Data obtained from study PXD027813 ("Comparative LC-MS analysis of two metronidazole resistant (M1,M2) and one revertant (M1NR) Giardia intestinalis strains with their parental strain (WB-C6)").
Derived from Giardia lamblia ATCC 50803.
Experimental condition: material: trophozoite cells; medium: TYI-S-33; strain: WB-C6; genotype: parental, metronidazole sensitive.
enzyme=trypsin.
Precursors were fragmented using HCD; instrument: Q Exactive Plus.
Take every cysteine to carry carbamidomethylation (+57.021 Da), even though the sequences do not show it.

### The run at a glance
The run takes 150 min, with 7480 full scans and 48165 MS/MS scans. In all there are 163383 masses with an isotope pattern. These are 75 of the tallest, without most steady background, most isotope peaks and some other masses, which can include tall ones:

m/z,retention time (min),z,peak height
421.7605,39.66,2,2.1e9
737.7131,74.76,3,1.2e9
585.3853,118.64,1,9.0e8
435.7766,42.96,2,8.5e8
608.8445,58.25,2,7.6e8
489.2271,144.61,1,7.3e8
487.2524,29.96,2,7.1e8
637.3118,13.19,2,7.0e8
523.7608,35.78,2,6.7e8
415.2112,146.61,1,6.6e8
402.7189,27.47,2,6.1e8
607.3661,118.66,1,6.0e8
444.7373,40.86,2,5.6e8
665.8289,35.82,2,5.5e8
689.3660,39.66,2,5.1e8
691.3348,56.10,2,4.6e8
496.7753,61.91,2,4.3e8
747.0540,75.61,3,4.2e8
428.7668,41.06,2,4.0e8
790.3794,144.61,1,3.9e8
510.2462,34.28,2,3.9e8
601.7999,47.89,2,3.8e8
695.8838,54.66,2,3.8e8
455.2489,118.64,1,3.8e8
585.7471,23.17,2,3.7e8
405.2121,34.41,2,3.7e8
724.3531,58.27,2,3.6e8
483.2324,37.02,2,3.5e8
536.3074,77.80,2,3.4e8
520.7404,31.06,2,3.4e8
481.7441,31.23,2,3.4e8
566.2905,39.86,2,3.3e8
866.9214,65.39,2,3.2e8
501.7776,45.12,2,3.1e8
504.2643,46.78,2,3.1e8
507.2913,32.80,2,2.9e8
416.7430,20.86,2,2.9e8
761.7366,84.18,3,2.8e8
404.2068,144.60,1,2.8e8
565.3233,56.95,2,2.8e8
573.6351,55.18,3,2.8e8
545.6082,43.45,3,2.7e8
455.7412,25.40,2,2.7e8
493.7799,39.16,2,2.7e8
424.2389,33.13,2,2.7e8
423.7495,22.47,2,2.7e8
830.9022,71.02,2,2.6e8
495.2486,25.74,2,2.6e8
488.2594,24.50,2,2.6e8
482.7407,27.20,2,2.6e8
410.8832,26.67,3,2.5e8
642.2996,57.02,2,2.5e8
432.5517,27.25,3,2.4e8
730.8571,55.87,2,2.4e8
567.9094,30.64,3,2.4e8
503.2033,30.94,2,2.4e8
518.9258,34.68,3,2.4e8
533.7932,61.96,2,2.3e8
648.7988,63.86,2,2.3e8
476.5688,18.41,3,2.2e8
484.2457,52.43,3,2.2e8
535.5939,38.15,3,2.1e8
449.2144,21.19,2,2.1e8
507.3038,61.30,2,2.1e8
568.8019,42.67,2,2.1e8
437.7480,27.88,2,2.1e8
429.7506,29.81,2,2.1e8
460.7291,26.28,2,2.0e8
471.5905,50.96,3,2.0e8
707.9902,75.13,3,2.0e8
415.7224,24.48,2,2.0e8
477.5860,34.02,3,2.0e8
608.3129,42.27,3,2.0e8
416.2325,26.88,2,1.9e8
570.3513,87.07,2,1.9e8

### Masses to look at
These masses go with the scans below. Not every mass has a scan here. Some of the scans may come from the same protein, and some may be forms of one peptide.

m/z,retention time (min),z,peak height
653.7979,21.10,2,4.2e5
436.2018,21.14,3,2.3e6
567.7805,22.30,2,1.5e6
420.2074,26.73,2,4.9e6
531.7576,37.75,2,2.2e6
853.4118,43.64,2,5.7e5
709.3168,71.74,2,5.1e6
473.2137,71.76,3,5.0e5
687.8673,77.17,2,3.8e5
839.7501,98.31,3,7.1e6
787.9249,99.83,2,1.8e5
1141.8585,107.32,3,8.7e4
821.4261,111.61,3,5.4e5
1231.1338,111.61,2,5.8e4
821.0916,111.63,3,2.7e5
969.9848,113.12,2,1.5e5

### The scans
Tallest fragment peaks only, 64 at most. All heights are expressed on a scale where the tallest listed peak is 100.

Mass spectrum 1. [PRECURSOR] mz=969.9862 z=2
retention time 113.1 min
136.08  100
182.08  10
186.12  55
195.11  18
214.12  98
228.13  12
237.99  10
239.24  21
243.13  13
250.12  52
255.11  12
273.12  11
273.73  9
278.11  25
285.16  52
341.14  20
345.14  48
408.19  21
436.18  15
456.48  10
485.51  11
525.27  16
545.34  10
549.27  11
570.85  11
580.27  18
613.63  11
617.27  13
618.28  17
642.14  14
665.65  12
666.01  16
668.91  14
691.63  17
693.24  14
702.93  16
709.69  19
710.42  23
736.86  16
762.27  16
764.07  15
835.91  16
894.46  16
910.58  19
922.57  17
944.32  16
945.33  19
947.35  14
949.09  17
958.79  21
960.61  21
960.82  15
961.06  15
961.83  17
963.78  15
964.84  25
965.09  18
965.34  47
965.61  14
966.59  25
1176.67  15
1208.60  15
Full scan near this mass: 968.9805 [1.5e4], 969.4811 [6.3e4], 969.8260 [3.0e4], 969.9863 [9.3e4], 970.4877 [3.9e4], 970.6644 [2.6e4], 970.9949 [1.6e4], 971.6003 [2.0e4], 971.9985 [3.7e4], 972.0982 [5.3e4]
Fragment ions: none made
Sequences that fit: unknown

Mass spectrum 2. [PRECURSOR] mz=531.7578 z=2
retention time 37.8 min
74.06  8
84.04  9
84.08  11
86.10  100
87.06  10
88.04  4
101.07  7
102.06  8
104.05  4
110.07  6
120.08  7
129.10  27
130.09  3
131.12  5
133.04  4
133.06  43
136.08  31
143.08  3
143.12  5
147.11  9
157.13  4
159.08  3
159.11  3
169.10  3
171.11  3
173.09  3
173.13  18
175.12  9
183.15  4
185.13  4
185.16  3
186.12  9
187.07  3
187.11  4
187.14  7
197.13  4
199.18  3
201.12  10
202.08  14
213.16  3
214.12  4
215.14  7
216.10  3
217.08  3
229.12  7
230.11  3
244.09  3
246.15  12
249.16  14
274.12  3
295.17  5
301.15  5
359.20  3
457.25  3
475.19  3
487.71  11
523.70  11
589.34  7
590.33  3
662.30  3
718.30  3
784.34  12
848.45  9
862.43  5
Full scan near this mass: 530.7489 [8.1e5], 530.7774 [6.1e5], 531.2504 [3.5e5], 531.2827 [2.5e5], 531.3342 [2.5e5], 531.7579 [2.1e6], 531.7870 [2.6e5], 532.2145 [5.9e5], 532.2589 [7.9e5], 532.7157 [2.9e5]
Fragment ions: none made
Sequences that fit: no reliable match

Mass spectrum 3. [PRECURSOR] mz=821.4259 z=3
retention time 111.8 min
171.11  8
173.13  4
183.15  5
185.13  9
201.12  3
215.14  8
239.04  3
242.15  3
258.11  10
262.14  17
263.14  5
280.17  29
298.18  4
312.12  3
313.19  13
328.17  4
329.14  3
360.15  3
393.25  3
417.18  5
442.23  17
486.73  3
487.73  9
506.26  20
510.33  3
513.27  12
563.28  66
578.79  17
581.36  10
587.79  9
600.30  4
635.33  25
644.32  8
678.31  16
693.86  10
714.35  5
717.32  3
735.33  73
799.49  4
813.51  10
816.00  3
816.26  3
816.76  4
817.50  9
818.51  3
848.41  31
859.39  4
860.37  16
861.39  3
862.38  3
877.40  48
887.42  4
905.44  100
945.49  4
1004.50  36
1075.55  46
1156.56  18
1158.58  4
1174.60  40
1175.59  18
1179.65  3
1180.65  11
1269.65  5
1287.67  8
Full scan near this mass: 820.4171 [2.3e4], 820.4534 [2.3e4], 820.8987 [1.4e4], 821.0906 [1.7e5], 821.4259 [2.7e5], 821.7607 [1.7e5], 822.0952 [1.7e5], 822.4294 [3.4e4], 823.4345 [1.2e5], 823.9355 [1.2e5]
Fragment ions: [(262.14, "y2+"), (506.26, "y4+"), (563.28, "y5+"), (678.31, "y6+"), (735.33, "y7+"), (848.41, "y8+"), (905.44, "y9+"), (1004.50, "y10+"), (1075.55, "y11+"), (1174.60, "y12+"), (185.13, "b2+"), (313.19, "b3+"), (442.23, "b4+"), (513.27, "b5+"), (600.30, "b6+"), (714.35, "b7+"), (877.40, "b8+"), (717.32, "y7-H2O+"), (887.42, "y9-H2O+"), (859.39, "b8-H2O+"), (860.37, "b8-NH3+"), (1156.56, "b11-H2O+"), (1269.65, "b12-H2O+"), (171.11, "VA internal"), (173.13, "LS-CO internal"), (201.12, "LS internal"), (242.15, "LQ internal"), (258.11, "QE internal"), (280.17, "PLS-H2O internal"), (298.18, "PLS internal"), (329.14, "QEA internal"), (360.15, "PFD internal"), (417.18, "DGPF internal"), (510.33, "PLSIV internal"), (581.36, "PLSIVA internal")]
Sequences that fit:
  ALQEASNYPLSIVAVGLGDGPFDK as its M+1 isotope (99%)
From: Copine I (GL50803_0029490, A8B8I5)

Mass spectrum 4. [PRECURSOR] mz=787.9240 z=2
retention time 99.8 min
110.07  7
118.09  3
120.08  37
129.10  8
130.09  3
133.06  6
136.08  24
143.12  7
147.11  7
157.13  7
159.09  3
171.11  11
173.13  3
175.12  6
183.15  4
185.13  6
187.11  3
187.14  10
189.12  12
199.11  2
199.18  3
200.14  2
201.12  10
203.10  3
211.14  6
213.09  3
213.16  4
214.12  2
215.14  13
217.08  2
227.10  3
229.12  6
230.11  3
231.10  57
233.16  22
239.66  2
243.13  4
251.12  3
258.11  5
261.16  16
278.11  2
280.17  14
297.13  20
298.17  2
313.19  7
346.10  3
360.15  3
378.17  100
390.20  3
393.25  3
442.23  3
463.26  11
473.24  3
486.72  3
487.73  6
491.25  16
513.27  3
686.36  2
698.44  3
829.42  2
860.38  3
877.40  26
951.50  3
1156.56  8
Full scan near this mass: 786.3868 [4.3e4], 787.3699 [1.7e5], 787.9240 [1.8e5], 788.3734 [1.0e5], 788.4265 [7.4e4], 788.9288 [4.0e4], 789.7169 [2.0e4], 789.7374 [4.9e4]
Fragment ions: [(118.09, "y1+"), (189.12, "y2+"), (698.44, "y7+"), (185.13, "b2+"), (313.19, "b3+"), (442.23, "b4+"), (513.27, "b5+"), (877.40, "b8+"), (171.11, "y2-H2O+"), (860.38, "b8-NH3+"), (1156.56, "b11-H2O+"), (157.13, "a2+"), (136.08, "imm(Y)")]
Sequences that fit:
  ALQEASNYPLSIVAV (99%)
From: Copine I (GL50803_0029490, A8B8I5)

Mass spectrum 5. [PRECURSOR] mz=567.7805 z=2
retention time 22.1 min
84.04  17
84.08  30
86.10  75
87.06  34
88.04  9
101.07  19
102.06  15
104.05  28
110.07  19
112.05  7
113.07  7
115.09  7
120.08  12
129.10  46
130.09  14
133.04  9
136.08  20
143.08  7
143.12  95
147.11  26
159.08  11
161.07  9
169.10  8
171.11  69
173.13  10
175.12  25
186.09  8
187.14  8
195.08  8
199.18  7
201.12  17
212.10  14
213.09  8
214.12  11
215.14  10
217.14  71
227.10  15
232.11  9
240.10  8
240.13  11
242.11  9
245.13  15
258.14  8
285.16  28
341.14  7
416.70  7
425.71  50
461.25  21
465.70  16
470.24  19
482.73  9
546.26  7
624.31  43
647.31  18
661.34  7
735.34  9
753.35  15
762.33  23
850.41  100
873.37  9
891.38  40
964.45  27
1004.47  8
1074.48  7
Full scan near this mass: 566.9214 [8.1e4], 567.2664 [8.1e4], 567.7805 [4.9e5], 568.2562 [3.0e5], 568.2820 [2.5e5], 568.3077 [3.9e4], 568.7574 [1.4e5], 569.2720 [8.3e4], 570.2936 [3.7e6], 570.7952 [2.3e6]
Fragment ions: [(175.12, "y1+"), (461.25, "y4+"), (624.31, "y5+"), (753.35, "y6+"), (850.41, "y7+"), (425.71, "y7++"), (964.45, "y8+"), (482.73, "y8++"), (171.11, "b2+"), (285.16, "b3+"), (735.34, "y6-H2O+"), (416.70, "y7-H2O++"), (143.12, "a2+"), (341.14, "NPE internal"), (84.04, "imm(E-H2O)"), (87.06, "imm(N)"), (101.07, "imm(Q)"), (102.06, "imm(E)"), (136.08, "imm(Y)")]
Sequences that fit:
  AVNPEYGQTR (99%)
From: TM nitroreductase (GL50803_008377, A0A644EZQ5)

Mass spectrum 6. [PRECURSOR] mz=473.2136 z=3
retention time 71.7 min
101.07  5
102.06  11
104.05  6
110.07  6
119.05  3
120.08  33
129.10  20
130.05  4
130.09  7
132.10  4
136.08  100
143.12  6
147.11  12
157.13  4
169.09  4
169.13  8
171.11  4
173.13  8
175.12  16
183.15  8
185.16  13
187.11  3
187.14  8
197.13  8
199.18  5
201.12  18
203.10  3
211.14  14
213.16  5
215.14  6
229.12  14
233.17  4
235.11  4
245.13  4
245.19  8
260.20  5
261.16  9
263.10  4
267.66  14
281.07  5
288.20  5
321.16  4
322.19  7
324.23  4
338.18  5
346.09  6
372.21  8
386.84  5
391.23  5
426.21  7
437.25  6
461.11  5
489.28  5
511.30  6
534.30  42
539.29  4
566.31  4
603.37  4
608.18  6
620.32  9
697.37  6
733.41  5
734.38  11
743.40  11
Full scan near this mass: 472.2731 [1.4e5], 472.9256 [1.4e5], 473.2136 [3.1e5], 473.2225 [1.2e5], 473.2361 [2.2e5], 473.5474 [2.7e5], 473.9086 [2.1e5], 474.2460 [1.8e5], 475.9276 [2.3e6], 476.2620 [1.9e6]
Fragment ions: [(175.12, "y1+"), (338.18, "y2+"), (437.25, "y3+"), (534.30, "y4+"), (267.66, "y4++"), (697.37, "y5+"), (263.10, "b2+"), (608.18, "b5+"), (321.16, "y2-NH3+"), (235.11, "a2+"), (346.09, "DDD internal"), (461.11, "DDDD internal"), (120.08, "imm(F)"), (136.08, "imm(Y)")]
Sequences that fit:
  FDDDDIYPVYR (99%)
From: Copine I (GL50803_0029490, A8B8I5)

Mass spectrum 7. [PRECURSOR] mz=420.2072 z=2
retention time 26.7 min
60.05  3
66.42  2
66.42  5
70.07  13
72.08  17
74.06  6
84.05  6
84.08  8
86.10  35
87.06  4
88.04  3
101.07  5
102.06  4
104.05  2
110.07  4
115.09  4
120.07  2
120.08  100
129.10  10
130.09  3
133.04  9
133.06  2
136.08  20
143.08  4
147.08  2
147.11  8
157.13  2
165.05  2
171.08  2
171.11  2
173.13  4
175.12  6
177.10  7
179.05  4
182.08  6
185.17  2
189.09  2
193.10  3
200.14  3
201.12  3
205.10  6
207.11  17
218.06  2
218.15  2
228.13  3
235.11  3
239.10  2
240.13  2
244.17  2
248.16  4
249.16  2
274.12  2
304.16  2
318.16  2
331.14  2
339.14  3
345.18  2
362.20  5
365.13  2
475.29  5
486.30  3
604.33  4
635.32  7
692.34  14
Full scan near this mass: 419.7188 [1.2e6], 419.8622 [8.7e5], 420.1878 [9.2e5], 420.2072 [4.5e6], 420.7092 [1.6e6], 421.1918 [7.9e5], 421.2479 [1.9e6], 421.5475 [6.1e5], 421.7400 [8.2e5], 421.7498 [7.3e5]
Fragment ions: [(147.11, "y1+"), (248.16, "y2+"), (362.20, "y3+"), (475.29, "y4+"), (635.32, "y5+"), (318.16, "y5++"), (692.34, "y6+"), (205.10, "b2+"), (365.13, "b3+"), (129.10, "y1-H2O+"), (130.09, "y1-NH3+"), (345.18, "y3-NH3+"), (177.10, "a2+"), (200.14, "IN-CO internal"), (218.06, "GC internal"), (228.13, "IN internal"), (274.12, "CI internal"), (331.14, "GCI internal"), (74.06, "imm(T)"), (84.08, "imm(K-NH3)"), (86.10, "imm(L/I)"), (87.06, "imm(N)"), (120.08, "imm(F)"), (133.04, "imm(C(cam))")]
Sequences that fit:
  FGCINTK (50%)
  FGCLNTK (50%)
The sequence fits with Ile and with Leu.
From: Copine I (GL50803_0029490, A8B8I5)

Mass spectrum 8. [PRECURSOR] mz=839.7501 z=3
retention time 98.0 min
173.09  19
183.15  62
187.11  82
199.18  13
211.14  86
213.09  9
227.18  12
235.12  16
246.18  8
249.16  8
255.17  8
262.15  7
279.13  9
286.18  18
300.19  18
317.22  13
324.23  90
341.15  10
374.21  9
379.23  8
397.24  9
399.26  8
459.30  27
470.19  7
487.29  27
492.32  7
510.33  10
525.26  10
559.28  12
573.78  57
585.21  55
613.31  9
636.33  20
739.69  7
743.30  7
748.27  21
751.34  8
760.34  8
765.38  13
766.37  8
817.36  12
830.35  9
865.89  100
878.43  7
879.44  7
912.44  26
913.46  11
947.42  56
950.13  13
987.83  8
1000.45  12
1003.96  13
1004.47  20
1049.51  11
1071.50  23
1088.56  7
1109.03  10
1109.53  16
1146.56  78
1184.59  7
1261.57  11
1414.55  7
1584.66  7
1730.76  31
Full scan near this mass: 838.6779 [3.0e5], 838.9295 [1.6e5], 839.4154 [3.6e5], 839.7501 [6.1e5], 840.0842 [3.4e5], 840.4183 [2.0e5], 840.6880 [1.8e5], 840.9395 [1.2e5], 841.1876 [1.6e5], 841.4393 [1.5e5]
Fragment ions: [(246.18, "y2+"), (317.22, "y3+"), (636.33, "y6+"), (765.38, "y7+"), (912.44, "y8+"), (1049.51, "y9+"), (525.26, "y9++"), (1146.56, "y10+"), (573.78, "y10++"), (1261.57, "y11+"), (817.36, "y14++"), (1730.76, "y15+"), (865.89, "y15++"), (947.42, "y16++"), (1003.96, "y17++"), (1109.03, "y19++"), (739.69, "y19+++"), (187.11, "b2+"), (300.19, "b3+"), (397.24, "b4+"), (510.33, "b5+"), (751.34, "y13-NH3++"), (379.23, "b4-H2O+"), (492.32, "b5-H2O+"), (183.15, "LP-CO internal"), (199.18, "LL-CO internal"), (211.14, "LP internal"), (213.09, "PD internal"), (227.18, "LL internal"), (235.12, "PH internal"), (324.23, "LPL internal"), (341.15, "PDQ internal"), (374.21, "LYP internal"), (470.19, "PDQE internal"), (487.29, "PLLY internal"), (585.21, "PDQED internal"), (1004.47, "y17++ M+1"), (1109.53, "y19++ M+1")]
Sequences that fit:
  SVLPLLYPDQEDPHFEGFDAVK as its M+1 isotope (99%)
From: Copine I (GL50803_0029490, A8B8I5)

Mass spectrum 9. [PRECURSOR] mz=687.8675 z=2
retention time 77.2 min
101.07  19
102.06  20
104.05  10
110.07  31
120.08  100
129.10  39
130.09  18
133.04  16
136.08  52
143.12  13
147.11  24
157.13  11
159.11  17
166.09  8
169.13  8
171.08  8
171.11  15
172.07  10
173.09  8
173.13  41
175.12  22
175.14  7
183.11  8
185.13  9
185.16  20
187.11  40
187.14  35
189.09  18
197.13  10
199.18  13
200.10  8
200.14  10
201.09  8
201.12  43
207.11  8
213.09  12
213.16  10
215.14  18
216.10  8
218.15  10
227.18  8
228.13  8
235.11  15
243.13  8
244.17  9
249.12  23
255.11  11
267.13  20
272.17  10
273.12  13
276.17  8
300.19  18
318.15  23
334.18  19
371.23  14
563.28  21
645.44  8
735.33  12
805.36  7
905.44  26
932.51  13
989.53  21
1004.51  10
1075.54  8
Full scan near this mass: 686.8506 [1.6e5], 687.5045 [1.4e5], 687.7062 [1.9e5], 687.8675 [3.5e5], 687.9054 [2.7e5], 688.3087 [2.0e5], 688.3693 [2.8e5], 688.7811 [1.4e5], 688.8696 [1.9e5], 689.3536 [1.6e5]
Fragment ions: [(147.11, "y1+"), (563.28, "y5+"), (735.33, "y7+"), (905.44, "y9+"), (1004.51, "y10+"), (1075.54, "y11+"), (201.12, "b2+"), (300.19, "b3+"), (371.23, "b4+"), (129.10, "y1-H2O+"), (130.09, "y1-NH3+"), (183.11, "b2-H2O+"), (173.13, "a2+"), (228.13, "AVG internal"), (120.08, "imm(F)")]
Sequences that fit:
  SIVAVGLGDGPFDK (99%)
From: Copine I (GL50803_0029490, A8B8I5)

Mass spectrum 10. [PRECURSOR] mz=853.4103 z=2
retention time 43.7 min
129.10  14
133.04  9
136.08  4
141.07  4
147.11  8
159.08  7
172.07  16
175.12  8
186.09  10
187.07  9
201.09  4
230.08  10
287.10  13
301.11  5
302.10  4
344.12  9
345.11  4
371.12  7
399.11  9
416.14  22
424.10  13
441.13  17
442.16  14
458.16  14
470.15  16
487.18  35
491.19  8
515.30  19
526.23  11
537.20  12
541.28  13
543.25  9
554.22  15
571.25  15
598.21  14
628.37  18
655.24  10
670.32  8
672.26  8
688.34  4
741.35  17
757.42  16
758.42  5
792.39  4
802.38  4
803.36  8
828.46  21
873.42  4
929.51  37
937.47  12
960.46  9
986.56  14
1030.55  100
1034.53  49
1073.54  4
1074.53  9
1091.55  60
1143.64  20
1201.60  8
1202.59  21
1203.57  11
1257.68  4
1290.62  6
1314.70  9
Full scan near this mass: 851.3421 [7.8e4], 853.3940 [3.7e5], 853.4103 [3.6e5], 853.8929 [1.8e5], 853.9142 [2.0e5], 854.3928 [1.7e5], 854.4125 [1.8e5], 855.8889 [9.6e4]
Fragment ions: none made
Sequences that fit: unassigned

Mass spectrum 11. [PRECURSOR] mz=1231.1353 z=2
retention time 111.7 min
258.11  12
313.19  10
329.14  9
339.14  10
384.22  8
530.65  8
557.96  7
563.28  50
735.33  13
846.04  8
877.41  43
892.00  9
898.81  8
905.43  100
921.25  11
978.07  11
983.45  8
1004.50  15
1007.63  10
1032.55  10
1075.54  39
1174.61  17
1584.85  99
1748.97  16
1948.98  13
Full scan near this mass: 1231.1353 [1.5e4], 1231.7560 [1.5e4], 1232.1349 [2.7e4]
Compared with scan 4, the neutral mass is about 886.42 Da heavier. Recurring here: scan 4's b3+ and b8+. Shifted by that mass: that scan's y1+ to 1004.50 (y10+ here), y2+ to 1075.54 (y11+ here), y7+ to 1584.85 (y16+ here).
Fragment ions: [(563.28, "y5+"), (735.33, "y7+"), (905.43, "y9+"), (1004.50, "y10+"), (1075.54, "y11+"), (1174.61, "y12+"), (1584.85, "y16+"), (1948.98, "y19+"), (313.19, "b3+"), (877.41, "b8+"), (258.11, "QE internal"), (329.14, "QEA internal")]
Sequences that fit:
  ALQEASNYPLSIVAVGLGDGPFDK (90%)
From: Copine I (GL50803_0029490, A8B8I5)

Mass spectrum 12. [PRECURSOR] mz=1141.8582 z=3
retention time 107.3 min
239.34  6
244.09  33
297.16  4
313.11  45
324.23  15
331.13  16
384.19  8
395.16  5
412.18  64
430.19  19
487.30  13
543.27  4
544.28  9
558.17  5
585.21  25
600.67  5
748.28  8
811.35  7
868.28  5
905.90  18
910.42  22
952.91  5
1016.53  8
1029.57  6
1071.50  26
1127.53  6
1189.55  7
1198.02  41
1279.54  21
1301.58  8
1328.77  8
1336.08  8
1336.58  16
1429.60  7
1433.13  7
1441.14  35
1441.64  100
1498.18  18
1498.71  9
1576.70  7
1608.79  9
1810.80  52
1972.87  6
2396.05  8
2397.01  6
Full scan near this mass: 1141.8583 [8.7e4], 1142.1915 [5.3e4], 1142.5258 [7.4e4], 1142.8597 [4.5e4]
Fragment ions: [(811.35, "y6+"), (910.42, "y7+"), (1429.60, "y12+"), (1576.70, "y13+"), (1810.80, "y15+"), (905.90, "y15++"), (1198.02, "y20++"), (1279.54, "y21++"), (1336.08, "y22++"), (1441.14, "y24++"), (244.09, "b2+"), (331.13, "b3+"), (430.19, "b4+"), (543.27, "b5+"), (1029.57, "b9+"), (313.11, "b3-H2O+"), (412.18, "b4-H2O+"), (324.23, "LPL internal"), (585.21, "PEQDD internal"), (1336.58, "y22++ M+1"), (1441.64, "y24++ M+1")]
Sequences that fit:
  DQSVLPLLYPEQDDPHFEGFADVCQAYNR (90%)
From: a variant or close relative of Copine I (GL50803_0029490, A8B8I5)

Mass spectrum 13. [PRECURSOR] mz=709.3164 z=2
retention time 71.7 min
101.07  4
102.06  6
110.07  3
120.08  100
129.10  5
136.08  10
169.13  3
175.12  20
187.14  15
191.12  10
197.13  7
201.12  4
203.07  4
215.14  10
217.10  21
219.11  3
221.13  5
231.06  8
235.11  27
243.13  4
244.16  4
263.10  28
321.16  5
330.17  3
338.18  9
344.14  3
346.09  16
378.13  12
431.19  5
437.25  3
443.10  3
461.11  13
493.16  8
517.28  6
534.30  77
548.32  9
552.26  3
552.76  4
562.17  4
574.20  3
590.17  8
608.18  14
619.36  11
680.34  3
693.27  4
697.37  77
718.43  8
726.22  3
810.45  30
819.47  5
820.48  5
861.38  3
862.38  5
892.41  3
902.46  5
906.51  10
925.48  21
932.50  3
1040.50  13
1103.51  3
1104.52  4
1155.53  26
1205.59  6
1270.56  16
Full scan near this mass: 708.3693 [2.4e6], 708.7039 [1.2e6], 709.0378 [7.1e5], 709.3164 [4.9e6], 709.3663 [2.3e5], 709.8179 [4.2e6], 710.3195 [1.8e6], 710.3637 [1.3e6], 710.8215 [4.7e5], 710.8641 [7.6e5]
The same neutral mass as scan 6, at another charge and at about the same time. Shared peaks include that scan's b2+, b5+, y1+, y2+, y3+, y4+ and y5+.
Fragment ions: [(175.12, "y1+"), (338.18, "y2+"), (437.25, "y3+"), (534.30, "y4+"), (697.37, "y5+"), (810.45, "y6+"), (925.48, "y7+"), (1040.50, "y8+"), (1155.53, "y9+"), (1270.56, "y10+"), (263.10, "b2+"), (378.13, "b3+"), (493.16, "b4+"), (608.18, "b5+"), (321.16, "y2-NH3+"), (517.28, "y4-NH3+"), (680.34, "y5-NH3+"), (590.17, "b5-H2O+"), (235.11, "a2+"), (169.13, "PV-CO internal"), (197.13, "PV internal"), (203.07, "DD-CO internal"), (231.06, "DD internal"), (344.14, "DDI internal"), (346.09, "DDD internal"), (461.11, "DDDD internal"), (120.08, "imm(F)"), (136.08, "imm(Y)")]
Sequences that fit:
  FDDDDIYPVYR (99%)
From: Copine I (GL50803_0029490, A8B8I5)
Probably co-isolated: NPHSPQEALEISTVAPIYR [z=3] - y4+ 548.32, y5+ 619.36, y6+ 718.43, y7+ 819.47, b8+ 861.38, y8+ 906.51, b10+ 1103.51

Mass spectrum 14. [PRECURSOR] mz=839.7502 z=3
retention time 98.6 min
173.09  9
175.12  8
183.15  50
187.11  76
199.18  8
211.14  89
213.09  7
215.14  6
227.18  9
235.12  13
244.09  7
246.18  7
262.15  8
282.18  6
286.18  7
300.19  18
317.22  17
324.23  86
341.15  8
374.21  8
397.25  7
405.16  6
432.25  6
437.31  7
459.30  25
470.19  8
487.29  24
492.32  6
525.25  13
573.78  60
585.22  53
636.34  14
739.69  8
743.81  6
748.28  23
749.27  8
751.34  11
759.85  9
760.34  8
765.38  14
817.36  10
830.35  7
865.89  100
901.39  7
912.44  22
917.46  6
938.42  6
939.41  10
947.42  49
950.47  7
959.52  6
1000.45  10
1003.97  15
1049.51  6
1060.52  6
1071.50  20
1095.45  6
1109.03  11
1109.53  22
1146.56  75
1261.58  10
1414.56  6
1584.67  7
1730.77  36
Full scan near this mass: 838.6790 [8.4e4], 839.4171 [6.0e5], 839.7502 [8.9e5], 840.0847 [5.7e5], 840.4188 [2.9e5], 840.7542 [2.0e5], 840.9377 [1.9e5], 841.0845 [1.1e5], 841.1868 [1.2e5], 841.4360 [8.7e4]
Fragment ions: [(246.18, "y2+"), (317.22, "y3+"), (432.25, "y4+"), (636.34, "y6+"), (765.38, "y7+"), (912.44, "y8+"), (1049.51, "y9+"), (525.25, "y9++"), (1146.56, "y10+"), (573.78, "y10++"), (1261.58, "y11+"), (759.85, "y13++"), (817.36, "y14++"), (1730.77, "y15+"), (865.89, "y15++"), (947.42, "y16++"), (1003.97, "y17++"), (1109.03, "y19++"), (739.69, "y19+++"), (187.11, "b2+"), (300.19, "b3+"), (397.25, "b4+"), (751.34, "y13-NH3++"), (938.42, "y16-H2O++"), (282.18, "b3-H2O+"), (492.32, "b5-H2O+"), (183.15, "LP-CO internal"), (199.18, "LL-CO internal"), (211.14, "LP internal"), (213.09, "PD internal"), (227.18, "LL internal"), (235.12, "PH internal"), (244.09, "DQ internal"), (324.23, "LPL internal"), (341.15, "PDQ internal"), (374.21, "LYP internal"), (437.31, "LPLL internal"), (470.19, "PDQE internal"), (487.29, "PLLY internal"), (585.22, "PDQED internal"), (1109.53, "y19++ M+1")]
Sequences that fit:
  SVLPLLYPDQEDPHFEGFDAVK as its M+1 isotope (99%)
From: Copine I (GL50803_0029490, A8B8I5)

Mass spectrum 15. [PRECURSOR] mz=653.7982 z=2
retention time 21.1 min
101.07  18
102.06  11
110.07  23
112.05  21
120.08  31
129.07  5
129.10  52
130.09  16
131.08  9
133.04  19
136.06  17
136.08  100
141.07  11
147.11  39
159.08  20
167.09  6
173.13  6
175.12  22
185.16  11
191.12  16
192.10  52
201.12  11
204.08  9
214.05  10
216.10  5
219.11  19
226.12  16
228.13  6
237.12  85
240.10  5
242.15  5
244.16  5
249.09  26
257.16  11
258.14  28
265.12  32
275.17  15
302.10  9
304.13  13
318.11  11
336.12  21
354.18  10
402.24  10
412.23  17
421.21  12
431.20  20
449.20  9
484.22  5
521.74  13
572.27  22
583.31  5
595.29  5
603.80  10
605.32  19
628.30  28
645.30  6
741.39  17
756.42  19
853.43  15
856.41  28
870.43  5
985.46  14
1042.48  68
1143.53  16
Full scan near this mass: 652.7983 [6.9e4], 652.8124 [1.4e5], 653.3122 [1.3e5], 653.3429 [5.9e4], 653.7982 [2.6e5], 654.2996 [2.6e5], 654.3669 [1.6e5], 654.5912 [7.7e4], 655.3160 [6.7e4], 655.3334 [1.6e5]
Fragment ions: [(147.11, "y1+"), (275.17, "y2+"), (412.23, "y3+"), (628.30, "y5+"), (741.39, "y6+"), (856.41, "y7+"), (985.46, "y8+"), (1042.48, "y9+"), (521.74, "y9++"), (1143.53, "y10+"), (572.27, "y10++"), (265.12, "b2+"), (129.10, "y1-H2O+"), (130.09, "y1-NH3+"), (257.16, "y2-H2O+"), (258.14, "y2-NH3+"), (304.13, "b3-H2O+"), (237.12, "a2+"), (131.08, "TG-CO internal"), (141.07, "TG-H2O internal"), (159.08, "TG internal"), (173.13, "LS-CO internal"), (201.12, "LS internal"), (302.10, "GED internal"), (101.07, "imm(Q)"), (102.06, "imm(E)"), (110.07, "imm(H)"), (136.08, "imm(Y)")]
Sequences that fit:
  YTGEDLSEHQK (99%)
From: TM nitroreductase (GL50803_008377, A0A644EZQ5)

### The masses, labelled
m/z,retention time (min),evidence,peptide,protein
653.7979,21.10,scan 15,YTGEDLSEHQK,TM nitroreductase (A0A644EZQ5)
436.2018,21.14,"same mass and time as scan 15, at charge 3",YTGEDLSEHQK,TM nitroreductase (A0A644EZQ5)
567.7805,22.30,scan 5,AVNPEYGQTR,TM nitroreductase (A0A644EZQ5)
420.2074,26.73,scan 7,FGCINTK (I or L uncertain),Copine I (A8B8I5)
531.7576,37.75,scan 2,unassigned,-
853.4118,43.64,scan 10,unassigned,-
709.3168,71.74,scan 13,FDDDDIYPVYR,Copine I (A8B8I5)
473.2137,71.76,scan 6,FDDDDIYPVYR,Copine I (A8B8I5)
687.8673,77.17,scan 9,SIVAVGLGDGPFDK,Copine I (A8B8I5)
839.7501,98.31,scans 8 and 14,SVLPLLYPDQEDPHFEGFDAVK as its M+1 isotope,Copine I (A8B8I5)
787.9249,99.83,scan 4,ALQEASNYPLSIVAV,Copine I (A8B8I5)
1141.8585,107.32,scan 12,DQSVLPLLYPEQDDPHFEGFADVCQAYNR,a variant or close relative of Copine I (A8B8I5)
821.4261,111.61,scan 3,ALQEASNYPLSIVAVGLGDGPFDK as its M+1 isotope,Copine I (A8B8I5)
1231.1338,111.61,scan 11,ALQEASNYPLSIVAVGLGDGPFDK,Copine I (A8B8I5)
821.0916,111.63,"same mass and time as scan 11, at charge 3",ALQEASNYPLSIVAVGLGDGPFDK,Copine I (A8B8I5)
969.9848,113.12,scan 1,unassigned,-

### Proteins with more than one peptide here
- Scans 3, 4, 6, 7, 8, 9, 11, 12, 13 and 14: 7 peptides of Copine I (GL50803_0029490, A8B8I5) or of its close relatives.
- Scans 5 and 15: 2 peptides of TM nitroreductase (GL50803_008377, A0A644EZQ5). These scans cover residues 24-34 and 153-162 of its 284 residues.